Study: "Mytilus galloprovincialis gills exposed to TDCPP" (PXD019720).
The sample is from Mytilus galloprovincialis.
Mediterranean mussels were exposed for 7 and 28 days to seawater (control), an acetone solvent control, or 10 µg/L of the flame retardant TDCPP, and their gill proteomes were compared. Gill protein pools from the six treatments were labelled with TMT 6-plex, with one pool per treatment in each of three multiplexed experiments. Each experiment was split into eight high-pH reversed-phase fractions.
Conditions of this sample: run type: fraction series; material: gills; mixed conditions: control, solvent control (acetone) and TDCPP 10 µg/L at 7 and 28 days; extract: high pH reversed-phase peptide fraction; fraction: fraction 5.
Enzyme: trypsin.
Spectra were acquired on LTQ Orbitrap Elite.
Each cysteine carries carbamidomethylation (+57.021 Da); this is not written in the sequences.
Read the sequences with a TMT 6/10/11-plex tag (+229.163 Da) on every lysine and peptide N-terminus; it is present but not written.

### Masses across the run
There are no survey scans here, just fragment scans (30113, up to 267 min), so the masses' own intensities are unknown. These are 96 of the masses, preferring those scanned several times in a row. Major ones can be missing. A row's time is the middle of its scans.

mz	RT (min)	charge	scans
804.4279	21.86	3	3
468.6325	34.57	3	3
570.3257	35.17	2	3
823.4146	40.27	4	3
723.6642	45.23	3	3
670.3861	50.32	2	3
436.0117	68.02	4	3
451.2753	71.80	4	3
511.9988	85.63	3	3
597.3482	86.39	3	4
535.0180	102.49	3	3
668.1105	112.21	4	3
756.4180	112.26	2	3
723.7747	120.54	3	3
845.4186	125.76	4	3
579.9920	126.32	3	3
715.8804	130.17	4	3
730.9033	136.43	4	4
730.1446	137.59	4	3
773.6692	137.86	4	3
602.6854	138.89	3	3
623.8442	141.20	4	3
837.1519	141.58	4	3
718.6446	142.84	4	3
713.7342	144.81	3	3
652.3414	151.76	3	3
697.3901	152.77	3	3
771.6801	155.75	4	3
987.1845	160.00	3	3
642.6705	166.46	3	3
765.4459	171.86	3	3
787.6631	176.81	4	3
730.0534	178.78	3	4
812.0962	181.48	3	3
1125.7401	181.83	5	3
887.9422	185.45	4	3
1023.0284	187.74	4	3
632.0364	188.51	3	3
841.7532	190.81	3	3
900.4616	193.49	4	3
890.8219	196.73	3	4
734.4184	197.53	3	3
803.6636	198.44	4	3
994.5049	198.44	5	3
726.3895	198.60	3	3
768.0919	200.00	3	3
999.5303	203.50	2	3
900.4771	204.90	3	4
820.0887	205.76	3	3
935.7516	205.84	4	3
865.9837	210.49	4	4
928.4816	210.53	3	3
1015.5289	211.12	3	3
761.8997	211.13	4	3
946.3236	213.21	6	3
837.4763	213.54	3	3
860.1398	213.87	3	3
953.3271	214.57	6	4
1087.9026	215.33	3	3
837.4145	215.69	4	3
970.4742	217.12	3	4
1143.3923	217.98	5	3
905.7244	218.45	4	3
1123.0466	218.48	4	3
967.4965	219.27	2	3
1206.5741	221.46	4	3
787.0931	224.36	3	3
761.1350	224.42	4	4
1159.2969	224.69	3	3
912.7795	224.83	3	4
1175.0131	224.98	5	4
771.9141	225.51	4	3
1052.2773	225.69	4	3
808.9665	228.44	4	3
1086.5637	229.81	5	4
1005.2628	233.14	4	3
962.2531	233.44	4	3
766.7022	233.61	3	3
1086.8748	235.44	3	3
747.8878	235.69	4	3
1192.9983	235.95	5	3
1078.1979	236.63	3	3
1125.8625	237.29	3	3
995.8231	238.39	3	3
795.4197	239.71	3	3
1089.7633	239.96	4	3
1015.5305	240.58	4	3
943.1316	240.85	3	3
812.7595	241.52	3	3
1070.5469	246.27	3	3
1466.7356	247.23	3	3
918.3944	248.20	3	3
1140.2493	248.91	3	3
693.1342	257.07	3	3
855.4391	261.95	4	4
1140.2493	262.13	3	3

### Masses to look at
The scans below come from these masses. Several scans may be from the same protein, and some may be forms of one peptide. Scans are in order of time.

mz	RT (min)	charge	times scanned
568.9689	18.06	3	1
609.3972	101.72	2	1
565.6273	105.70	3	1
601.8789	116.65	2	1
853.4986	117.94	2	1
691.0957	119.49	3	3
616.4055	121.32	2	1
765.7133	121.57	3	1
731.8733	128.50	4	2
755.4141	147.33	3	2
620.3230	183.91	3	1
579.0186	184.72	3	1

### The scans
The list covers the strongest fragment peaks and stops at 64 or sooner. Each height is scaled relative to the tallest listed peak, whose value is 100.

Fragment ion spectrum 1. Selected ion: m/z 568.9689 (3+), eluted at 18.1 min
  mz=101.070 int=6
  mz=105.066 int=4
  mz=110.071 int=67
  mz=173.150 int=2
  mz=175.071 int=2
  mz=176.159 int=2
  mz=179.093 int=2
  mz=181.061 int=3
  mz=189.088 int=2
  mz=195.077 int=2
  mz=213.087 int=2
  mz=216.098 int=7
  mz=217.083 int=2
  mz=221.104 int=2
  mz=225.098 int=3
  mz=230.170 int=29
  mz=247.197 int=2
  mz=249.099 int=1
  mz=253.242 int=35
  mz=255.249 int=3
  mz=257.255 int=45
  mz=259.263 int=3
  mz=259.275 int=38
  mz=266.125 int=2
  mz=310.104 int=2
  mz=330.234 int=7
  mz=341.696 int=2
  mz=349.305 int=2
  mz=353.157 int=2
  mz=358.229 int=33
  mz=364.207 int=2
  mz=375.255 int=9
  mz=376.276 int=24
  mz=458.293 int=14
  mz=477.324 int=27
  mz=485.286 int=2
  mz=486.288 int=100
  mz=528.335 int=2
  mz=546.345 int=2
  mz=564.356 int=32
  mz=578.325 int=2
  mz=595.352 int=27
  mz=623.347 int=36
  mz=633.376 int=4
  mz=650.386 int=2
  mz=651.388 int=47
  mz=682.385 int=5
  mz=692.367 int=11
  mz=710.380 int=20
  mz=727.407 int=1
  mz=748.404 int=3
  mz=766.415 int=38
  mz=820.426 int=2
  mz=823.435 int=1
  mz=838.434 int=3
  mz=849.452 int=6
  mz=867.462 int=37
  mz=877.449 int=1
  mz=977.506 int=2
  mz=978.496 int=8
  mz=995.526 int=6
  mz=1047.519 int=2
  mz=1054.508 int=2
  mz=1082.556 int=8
First choice: QQHSQTDSSTK - 99%
Fragment annotation: {"immonium Q": 101.070, "immonium H": 110.071, "int SS": 175.071, "int ST": 189.088, "int SQ": 216.098, "int TD": 217.083, "int HS": 225.098, "cleaved tag": 230.170, "int QH": 266.125, "a1": 330.234, "int QHS": 353.157, "b1": 358.229, "y1": 376.276, "a2": 458.293, "y2": 477.324, "b2": 486.288, "y3-H2O": 546.345, "y3": 564.356, "a3": 595.352, "b3": 623.347, "y4-H2O": 633.376, "y4": 651.388, "a4": 682.385, "b4-H2O": 692.367, "b4": 710.380, "y5-H2O": 748.404, "y5": 766.415, "b5-H2O": 820.426, "b5": 838.434, "y6-H2O": 849.452, "y6": 867.462, "y7-H2O": 977.506, "y7-NH3": 978.496, "y7": 995.526, "b7": 1054.508, "y8": 1082.556}

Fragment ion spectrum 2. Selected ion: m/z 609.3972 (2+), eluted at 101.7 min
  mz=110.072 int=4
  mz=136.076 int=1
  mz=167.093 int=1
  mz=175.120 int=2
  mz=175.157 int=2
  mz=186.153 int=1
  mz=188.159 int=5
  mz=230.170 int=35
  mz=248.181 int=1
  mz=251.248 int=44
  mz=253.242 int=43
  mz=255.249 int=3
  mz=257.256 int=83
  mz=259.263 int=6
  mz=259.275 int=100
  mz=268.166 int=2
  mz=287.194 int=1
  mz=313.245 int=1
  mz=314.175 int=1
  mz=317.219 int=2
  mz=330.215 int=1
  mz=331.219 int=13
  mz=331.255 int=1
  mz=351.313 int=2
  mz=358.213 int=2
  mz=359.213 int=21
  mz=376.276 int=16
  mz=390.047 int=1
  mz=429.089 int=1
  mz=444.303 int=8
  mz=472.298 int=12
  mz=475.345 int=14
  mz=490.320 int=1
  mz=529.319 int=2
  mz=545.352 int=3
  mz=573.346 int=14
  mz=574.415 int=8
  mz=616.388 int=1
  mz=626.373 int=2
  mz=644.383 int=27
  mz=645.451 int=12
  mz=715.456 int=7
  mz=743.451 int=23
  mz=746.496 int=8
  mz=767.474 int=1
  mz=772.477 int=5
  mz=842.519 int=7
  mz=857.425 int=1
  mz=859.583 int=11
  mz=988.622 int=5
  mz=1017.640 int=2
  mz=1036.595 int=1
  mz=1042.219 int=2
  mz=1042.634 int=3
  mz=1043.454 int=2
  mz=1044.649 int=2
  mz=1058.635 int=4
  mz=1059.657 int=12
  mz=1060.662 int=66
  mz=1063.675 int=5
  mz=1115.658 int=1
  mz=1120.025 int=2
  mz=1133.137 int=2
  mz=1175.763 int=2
First choice: ELTAVVK - 99%
Fragment annotation: {"cleaved tag": 230.170, "a1": 331.219, "b1": 359.213, "y1": 376.276, "a2": 444.303, "b2": 472.298, "y2": 475.345, "a3": 545.352, "b3": 573.346, "y3": 574.415, "a4": 616.388, "b4-H2O": 626.373, "b4": 644.383, "y4": 645.451, "a5": 715.456, "b5": 743.451, "y5": 746.496, "b6": 842.519, "y6": 859.583}

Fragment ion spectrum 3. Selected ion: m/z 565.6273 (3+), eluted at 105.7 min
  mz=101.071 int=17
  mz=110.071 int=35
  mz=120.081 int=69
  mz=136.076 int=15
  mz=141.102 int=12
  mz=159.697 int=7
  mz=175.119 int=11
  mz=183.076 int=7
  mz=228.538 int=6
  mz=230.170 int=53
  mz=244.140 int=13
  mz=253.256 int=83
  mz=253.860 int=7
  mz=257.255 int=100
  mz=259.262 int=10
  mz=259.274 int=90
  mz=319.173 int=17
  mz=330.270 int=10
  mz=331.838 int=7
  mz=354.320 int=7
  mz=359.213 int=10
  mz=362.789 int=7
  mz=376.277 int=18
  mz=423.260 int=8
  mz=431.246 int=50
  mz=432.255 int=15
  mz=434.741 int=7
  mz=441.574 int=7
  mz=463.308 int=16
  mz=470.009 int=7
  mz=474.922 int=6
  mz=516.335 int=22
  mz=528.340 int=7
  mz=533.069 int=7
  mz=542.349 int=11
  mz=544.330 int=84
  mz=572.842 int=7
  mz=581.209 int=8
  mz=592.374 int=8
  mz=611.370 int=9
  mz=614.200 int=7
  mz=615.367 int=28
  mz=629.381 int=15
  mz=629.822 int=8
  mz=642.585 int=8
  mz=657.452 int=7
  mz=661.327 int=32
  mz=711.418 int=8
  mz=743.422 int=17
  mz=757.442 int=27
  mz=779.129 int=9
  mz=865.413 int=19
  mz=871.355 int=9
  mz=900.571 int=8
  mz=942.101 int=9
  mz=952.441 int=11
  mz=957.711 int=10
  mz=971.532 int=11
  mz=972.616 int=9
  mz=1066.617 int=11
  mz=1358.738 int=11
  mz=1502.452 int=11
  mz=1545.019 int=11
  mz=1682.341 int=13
First choice: SNLAQSGFNDLGSR - 99%
Fragment annotation: {"immonium Q": 101.071, "immonium F": 120.081, "y1": 175.119, "cleaved tag": 230.170, "y2-H2O": 244.140, "y3": 319.173, "b2": 431.246, "y4": 432.255, "a3": 516.335, "b3": 544.330, "b4": 615.367, "y6": 661.327, "b5": 743.422, "y8": 865.413, "y9": 952.441}

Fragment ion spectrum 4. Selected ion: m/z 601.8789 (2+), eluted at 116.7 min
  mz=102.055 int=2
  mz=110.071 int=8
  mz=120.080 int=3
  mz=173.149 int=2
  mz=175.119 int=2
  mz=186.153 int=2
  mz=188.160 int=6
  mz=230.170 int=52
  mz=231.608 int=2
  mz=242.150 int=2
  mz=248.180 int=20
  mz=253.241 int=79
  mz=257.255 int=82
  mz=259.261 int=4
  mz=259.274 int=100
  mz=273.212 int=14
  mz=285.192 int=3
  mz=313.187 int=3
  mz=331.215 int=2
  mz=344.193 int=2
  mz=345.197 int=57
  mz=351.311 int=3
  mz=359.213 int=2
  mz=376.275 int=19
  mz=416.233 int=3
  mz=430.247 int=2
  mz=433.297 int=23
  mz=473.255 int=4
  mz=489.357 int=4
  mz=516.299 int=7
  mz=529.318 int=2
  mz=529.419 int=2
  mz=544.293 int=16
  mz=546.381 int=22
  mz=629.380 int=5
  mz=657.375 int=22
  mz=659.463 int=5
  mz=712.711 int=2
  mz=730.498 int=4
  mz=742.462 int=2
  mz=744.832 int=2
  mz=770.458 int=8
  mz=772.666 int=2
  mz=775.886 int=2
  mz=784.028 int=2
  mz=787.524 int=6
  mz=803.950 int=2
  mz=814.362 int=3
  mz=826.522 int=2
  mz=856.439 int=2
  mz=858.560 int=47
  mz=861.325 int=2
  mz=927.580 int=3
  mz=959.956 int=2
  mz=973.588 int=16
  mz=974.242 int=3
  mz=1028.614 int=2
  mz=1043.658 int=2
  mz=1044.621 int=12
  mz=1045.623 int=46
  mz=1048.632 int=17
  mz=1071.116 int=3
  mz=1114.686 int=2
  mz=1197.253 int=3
First choice: N[Deamidated]AGAIIGK - 98%
Fragment annotation: {"cleaved tag": 230.170, "int GAI": 242.150, "int AGAI": 313.187, "b1": 345.197, "y1": 376.275, "b2": 416.233, "y2": 433.297, "b3": 473.255, "a4": 516.299, "b4": 544.293, "y3": 546.381, "a5": 629.380, "b5": 657.375, "y4": 659.463, "y5": 730.498, "a6": 742.462, "b6": 770.458, "y6": 787.524, "y7": 858.560}

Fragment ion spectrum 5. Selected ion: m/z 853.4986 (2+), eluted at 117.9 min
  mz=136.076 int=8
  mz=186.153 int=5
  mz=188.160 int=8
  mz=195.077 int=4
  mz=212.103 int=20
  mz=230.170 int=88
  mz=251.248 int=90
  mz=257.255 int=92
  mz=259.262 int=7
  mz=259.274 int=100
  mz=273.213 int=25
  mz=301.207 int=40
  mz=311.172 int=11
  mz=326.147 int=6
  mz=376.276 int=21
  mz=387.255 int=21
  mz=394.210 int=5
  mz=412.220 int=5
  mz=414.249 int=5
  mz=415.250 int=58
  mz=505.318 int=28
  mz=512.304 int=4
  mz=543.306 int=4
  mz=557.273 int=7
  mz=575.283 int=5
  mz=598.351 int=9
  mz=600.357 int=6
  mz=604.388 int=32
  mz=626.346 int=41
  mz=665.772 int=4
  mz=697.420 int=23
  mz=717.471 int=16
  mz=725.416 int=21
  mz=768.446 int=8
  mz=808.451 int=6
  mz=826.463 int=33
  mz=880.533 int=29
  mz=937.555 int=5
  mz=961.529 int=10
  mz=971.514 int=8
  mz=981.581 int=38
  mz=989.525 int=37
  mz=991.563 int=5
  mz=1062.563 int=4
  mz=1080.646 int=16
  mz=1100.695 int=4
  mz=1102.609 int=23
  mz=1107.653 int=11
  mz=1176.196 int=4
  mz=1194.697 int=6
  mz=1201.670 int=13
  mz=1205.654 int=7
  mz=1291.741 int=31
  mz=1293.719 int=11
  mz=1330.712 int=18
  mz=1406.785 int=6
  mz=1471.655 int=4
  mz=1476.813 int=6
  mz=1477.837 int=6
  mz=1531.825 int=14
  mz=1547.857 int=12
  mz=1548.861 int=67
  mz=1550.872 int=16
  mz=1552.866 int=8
First choice: ANPNVTYIVEK - 99%
Fragment annotation: {"immonium Y": 136.076, "int NP": 212.103, "cleaved tag": 230.170, "a1": 273.213, "b1": 301.207, "int PNV": 311.172, "int NPN": 326.147, "y1": 376.276, "a2": 387.255, "int PNVT": 412.220, "b2": 415.250, "y2": 505.318, "b3": 512.304, "int PNVTY": 575.283, "a4": 598.351, "y3": 604.388, "b4": 626.346, "a5": 697.420, "y4": 717.471, "b5": 725.416, "b6-H2O": 808.451, "b6": 826.463, "y5": 880.533, "a7": 961.529, "b7-H2O": 971.514, "y6": 981.581, "b7": 989.525, "y7": 1080.646, "b8": 1102.609, "y8": 1194.697, "b9": 1201.670, "y9": 1291.741, "b10": 1330.712}

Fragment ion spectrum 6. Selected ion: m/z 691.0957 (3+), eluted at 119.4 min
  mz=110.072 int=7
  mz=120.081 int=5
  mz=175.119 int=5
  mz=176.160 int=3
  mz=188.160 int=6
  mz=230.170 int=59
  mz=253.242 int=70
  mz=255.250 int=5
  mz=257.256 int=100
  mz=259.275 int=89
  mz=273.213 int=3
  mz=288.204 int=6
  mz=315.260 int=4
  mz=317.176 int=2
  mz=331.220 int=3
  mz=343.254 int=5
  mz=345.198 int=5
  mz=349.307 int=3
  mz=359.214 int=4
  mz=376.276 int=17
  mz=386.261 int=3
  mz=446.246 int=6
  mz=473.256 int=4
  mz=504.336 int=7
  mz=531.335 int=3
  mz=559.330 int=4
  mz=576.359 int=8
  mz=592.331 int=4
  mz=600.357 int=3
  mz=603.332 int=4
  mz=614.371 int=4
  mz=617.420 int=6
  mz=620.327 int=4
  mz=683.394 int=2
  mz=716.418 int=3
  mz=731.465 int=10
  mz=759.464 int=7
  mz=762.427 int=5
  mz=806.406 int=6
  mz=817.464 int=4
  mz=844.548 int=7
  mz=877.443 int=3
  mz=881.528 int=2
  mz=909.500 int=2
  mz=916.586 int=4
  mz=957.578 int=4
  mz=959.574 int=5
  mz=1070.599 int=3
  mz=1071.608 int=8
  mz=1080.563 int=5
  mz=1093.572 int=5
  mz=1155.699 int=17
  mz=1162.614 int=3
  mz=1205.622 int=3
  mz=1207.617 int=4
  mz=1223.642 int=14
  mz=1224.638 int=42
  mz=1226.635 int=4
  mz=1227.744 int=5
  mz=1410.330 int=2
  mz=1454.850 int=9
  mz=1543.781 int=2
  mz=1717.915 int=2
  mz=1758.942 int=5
First choice: ESIKPVDINIQK - 99%
Fragment annotation: {"cleaved tag": 230.170, "a1": 331.220, "b1": 359.214, "y1": 376.276, "b2": 446.246, "y2": 504.336, "a3": 531.335, "b3": 559.330, "b7++": 614.371, "y3": 617.420, "y4": 731.465, "y5": 844.548, "b4": 916.586, "y6": 959.574, "y8": 1155.699, "b7": 1227.744}

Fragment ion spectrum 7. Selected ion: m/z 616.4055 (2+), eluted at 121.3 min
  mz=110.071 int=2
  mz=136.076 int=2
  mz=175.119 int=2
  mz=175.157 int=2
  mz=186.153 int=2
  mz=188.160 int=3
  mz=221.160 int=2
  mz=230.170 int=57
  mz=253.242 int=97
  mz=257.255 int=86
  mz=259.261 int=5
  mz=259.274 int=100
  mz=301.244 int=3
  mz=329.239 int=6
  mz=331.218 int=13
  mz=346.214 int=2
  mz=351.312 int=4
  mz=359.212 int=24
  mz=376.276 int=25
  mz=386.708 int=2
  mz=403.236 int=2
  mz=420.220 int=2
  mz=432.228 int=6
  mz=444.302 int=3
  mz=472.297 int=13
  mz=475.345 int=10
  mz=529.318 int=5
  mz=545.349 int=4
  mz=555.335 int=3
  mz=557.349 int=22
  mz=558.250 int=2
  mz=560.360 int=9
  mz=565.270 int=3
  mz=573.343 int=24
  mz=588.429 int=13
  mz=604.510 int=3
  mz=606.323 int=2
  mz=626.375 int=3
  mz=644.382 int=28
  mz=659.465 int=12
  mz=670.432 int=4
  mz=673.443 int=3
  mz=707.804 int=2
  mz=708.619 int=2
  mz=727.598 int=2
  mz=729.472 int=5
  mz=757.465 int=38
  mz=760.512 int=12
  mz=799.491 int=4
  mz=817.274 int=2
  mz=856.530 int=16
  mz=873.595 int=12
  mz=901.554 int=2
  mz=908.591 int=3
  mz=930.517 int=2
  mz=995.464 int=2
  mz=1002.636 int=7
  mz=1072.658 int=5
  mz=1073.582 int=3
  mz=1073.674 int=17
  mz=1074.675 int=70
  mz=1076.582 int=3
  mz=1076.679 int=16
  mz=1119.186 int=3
First choice: ELTALVK - 90%; else ELTAIVK - 5%
Fragment annotation, assuming the first: {"cleaved tag": 230.170, "a1": 331.218, "b1": 359.212, "y1": 376.276, "a2": 444.302, "b2": 472.297, "y2": 475.345, "a3": 545.349, "b3-H2O": 555.335, "b3": 573.343, "y3": 588.429, "b4-H2O": 626.375, "b4": 644.382, "y4": 659.465, "a5": 729.472, "b5": 757.465, "y5": 760.512, "b6": 856.530, "y6": 873.595}

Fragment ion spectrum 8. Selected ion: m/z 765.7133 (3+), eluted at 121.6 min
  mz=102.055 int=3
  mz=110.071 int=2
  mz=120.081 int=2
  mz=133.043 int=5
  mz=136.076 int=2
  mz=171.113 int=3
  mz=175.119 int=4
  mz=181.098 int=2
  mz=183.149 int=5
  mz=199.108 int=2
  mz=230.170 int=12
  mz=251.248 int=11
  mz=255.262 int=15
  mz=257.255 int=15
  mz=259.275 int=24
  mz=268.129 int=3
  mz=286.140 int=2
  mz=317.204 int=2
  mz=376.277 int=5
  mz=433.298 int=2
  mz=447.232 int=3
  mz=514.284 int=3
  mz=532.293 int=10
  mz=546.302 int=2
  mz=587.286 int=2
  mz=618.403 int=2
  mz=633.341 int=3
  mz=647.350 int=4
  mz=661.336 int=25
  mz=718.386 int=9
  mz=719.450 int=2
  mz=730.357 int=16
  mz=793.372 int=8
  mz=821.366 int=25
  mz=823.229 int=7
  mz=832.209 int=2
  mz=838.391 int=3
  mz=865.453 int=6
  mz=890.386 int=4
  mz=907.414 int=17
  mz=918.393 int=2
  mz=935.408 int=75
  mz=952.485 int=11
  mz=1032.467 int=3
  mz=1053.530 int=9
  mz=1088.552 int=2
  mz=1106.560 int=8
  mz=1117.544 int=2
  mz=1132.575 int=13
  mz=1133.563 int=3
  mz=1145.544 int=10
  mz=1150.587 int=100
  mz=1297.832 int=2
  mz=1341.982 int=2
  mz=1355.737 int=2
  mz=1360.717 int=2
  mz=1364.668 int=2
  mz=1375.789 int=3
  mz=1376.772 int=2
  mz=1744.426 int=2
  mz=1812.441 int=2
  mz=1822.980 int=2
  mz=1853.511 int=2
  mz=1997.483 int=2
First choice: SQSECNPLPTSFATVGSQR - 99%
Fragment annotation: {"immonium E": 102.055, "immonium F": 120.081, "immonium C(cam)": 133.043, "int PT-CO": 171.113, "y1": 175.119, "int PT-H2O": 181.098, "int PT": 199.108, "cleaved tag": 230.170, "int PTS-H2O": 268.129, "int PTS": 286.140, "b1": 317.204, "y4": 447.232, "b3-H2O": 514.284, "b3": 532.293, "y5": 546.302, "a4": 633.341, "y6": 647.350, "b4": 661.336, "y7": 718.386, "a5": 793.372, "b5": 821.366, "y8": 865.453, "a6": 907.414, "b6-NH3": 918.393, "b6": 935.408, "y9": 952.485, "b7": 1032.467, "y10": 1053.530, "a8": 1117.544, "y11-H2O": 1132.575, "y11-NH3": 1133.563, "b8": 1145.544, "y11": 1150.587, "y13": 1360.717}

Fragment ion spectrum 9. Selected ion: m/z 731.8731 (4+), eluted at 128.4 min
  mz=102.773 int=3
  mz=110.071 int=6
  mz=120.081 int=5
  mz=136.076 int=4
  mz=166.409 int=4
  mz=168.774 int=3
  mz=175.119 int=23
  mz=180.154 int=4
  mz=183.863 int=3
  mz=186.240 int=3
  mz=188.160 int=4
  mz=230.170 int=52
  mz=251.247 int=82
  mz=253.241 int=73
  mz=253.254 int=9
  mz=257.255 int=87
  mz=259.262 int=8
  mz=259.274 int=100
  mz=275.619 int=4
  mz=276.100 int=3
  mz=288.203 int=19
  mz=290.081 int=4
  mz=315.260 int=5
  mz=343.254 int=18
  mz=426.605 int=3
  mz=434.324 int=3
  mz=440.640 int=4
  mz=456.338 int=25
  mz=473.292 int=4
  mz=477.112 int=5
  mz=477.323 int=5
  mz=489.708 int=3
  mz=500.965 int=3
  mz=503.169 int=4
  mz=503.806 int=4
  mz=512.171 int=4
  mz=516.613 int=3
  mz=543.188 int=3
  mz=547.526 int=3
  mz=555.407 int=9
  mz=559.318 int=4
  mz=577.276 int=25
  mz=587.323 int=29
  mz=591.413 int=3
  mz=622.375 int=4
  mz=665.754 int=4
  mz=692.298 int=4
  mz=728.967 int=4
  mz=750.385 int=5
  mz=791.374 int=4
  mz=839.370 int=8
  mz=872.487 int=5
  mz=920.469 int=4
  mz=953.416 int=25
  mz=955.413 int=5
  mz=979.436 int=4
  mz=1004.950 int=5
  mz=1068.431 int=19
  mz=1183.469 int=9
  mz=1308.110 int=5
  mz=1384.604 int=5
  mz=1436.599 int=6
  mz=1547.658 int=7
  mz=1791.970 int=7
First choice: LEDYKNYKDDNFDCELR - 99%
Fragment annotation: {"immonium F": 120.081, "immonium Y": 136.076, "y1": 175.119, "cleaved tag": 230.170, "y2": 288.203, "a1": 315.260, "b1": 343.254, "y4": 577.276, "b3": 587.323, "y5": 692.298, "b4": 750.385, "y6": 839.370, "y7": 953.416, "y8": 1068.431, "y9": 1183.469}

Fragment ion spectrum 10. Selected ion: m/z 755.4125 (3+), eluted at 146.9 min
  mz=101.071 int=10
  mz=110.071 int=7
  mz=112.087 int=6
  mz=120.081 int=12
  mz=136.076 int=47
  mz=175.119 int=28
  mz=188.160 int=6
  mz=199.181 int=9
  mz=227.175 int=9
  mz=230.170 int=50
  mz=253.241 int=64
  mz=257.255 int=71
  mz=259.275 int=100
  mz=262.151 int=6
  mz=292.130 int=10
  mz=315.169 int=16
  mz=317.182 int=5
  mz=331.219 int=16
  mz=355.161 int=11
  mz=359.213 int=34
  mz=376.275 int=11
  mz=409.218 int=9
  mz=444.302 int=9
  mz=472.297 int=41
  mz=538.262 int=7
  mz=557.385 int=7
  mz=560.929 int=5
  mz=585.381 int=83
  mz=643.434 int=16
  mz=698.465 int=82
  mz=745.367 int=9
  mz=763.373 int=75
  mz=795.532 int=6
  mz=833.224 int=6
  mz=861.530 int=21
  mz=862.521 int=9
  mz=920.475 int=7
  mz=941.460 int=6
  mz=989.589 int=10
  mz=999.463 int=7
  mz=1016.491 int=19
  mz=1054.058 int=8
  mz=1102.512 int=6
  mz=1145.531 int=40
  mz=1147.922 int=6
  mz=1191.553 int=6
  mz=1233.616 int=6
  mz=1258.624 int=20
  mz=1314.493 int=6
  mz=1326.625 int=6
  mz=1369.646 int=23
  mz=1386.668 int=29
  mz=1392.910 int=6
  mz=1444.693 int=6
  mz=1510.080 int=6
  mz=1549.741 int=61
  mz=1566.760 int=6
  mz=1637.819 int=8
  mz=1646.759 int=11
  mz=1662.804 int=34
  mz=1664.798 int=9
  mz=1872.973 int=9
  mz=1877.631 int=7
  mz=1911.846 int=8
First choice: ELIIYQLENRPQEFSR - 99%
Fragment annotation: {"immonium Q": 101.071, "immonium R-NH3": 112.087, "immonium F": 120.081, "immonium Y": 136.076, "y1": 175.119, "int LI-CO": 199.181, "int LI": 227.175, "cleaved tag": 230.170, "y2": 262.151, "int YQ": 292.130, "a1": 331.219, "int PQE": 355.161, "b1": 359.213, "y3": 409.218, "a2": 444.302, "b2": 472.297, "y4": 538.262, "a3": 557.385, "b3": 585.381, "b4": 698.465, "y6-H2O": 745.367, "y6": 763.373, "b5": 861.530, "b6": 989.589, "y8-NH3": 1016.491, "y9-NH3": 1145.531, "y10-NH3": 1258.624, "y11-NH3": 1386.668, "y12-NH3": 1549.741, "y12": 1566.760}

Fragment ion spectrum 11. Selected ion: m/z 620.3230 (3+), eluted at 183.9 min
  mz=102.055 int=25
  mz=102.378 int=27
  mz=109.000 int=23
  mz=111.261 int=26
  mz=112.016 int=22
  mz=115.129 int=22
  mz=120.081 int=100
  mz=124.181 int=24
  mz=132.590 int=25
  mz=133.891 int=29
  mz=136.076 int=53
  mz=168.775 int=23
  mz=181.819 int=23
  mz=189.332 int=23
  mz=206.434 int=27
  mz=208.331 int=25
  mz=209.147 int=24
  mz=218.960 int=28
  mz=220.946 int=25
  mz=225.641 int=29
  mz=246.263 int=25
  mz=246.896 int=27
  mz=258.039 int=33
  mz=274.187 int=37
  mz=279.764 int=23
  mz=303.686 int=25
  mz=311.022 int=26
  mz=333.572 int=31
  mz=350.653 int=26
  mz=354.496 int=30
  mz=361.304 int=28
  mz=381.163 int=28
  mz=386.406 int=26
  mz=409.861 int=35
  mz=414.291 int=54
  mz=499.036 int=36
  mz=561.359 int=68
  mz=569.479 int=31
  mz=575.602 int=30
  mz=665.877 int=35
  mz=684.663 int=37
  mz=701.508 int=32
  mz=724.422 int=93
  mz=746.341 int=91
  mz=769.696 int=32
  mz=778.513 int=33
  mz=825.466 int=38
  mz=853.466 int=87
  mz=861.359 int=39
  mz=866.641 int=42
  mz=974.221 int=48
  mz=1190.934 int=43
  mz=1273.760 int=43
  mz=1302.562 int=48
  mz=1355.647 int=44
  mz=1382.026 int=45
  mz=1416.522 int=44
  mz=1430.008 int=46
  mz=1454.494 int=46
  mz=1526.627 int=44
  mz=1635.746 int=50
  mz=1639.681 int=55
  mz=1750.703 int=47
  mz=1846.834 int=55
First choice: LAFYEFINNEDVR - 99%
Fragment annotation: {"immonium E": 102.055, "immonium F": 120.081, "immonium Y": 136.076, "y2": 274.187, "b2": 414.291, "b3": 561.359, "b4": 724.422, "y6": 746.341, "a5": 825.466, "b5": 853.466}

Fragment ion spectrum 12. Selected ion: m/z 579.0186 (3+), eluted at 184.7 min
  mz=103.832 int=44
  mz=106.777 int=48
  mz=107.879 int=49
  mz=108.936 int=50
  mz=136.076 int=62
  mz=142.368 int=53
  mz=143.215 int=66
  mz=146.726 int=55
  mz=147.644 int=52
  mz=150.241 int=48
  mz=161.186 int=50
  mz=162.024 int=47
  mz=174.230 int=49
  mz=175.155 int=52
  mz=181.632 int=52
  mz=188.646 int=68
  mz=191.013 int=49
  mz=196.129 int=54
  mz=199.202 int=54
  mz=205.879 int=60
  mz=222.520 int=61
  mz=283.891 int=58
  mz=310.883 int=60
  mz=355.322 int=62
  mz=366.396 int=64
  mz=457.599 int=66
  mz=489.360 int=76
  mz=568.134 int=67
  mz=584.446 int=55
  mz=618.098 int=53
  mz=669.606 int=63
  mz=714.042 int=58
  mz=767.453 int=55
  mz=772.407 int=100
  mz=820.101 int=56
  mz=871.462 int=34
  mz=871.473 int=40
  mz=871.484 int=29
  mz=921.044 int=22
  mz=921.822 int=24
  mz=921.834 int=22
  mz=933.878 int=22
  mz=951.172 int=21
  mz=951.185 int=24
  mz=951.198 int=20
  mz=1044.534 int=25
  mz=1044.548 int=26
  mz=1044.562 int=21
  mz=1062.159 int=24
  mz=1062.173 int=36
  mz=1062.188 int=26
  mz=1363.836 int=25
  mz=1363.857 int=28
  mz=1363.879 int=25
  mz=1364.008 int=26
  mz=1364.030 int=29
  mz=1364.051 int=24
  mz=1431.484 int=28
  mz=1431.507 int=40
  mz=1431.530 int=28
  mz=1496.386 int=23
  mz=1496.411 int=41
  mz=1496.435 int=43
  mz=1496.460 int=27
First choice: GLEDQVVYLLK - 90%
Fragment annotation: {"immonium Y": 136.076, "y2": 489.360, "b5": 772.407, "b6": 871.473}

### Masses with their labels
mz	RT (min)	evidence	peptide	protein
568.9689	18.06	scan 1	QQHSQTDSSTK	ZMYND11 (A0A8B6BFZ3)
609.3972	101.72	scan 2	ELTAVVK	a variant or close relative of MgC1q5
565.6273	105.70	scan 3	SNLAQSGFNDLGSR	Uncharacterized protein (A0A8B6FSK2)
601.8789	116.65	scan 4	N[Deamidated]AGAIIGK	Heterogeneous nuclear ribonucleoprotein K (A0A8B6C7U1)
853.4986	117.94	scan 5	ANPNVTYIVEK	Poly [ADP-ribose] polymerase (A0A8B6CYA7)
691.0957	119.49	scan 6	ESIKPVDINIQK	ZMYND11 (A0A8B6BFZ3)
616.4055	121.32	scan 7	ELTALVK	MgC1q5
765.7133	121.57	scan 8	SQSECNPLPTSFATVGSQR	Uncharacterized protein (A0A8B6FSK2)
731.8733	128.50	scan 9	LEDYKNYKDDNFDCELR	Heterogeneous nuclear ribonucleoprotein K (A0A8B6C7U1)
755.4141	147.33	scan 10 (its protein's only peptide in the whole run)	ELIIYQLENRPQEFSR	mRNA export factor (A0A8B6E2J0) (rests on one peptide)
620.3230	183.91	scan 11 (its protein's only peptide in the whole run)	LAFYEFINNEDVR	Dynein heavy chain tail domain-containing protein (A0A8B6D0I8) (rests on one peptide)
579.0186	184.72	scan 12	GLEDQVVYLLK	Poly [ADP-ribose] polymerase (A0A8B6CYA7)

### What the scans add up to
- Scans 1 and 6: 2 peptides of ZMYND11 (MGAL_10B028876, A0A8B6BFZ3). These scans cover residues 307-318 and 468-478 of its 616 residues.
- Scans 2 and 7: 2 peptides of Putative C1q domain containing protein MgC1q5 (MgC1q5, F0V442) or of its close relatives.
- Scans 3 and 8: 2 peptides of Uncharacterized protein (MGAL_10B020783, A0A8B6FSK2). These scans cover residues 153-171 and 219-232 of its 506 residues.
- Scans 4 and 9: 2 peptides of Heterogeneous nuclear ribonucleoprotein K (MGAL_10B008791, A0A8B6C7U1). These scans cover residues 92-99 and 147-163 of its 539 residues.
- Scans 5 and 12: 2 peptides of Poly [ADP-ribose] polymerase (MGAL_10B032600, A0A8B6CYA7). These scans cover residues 355-365 and 688-698 of its 1988 residues.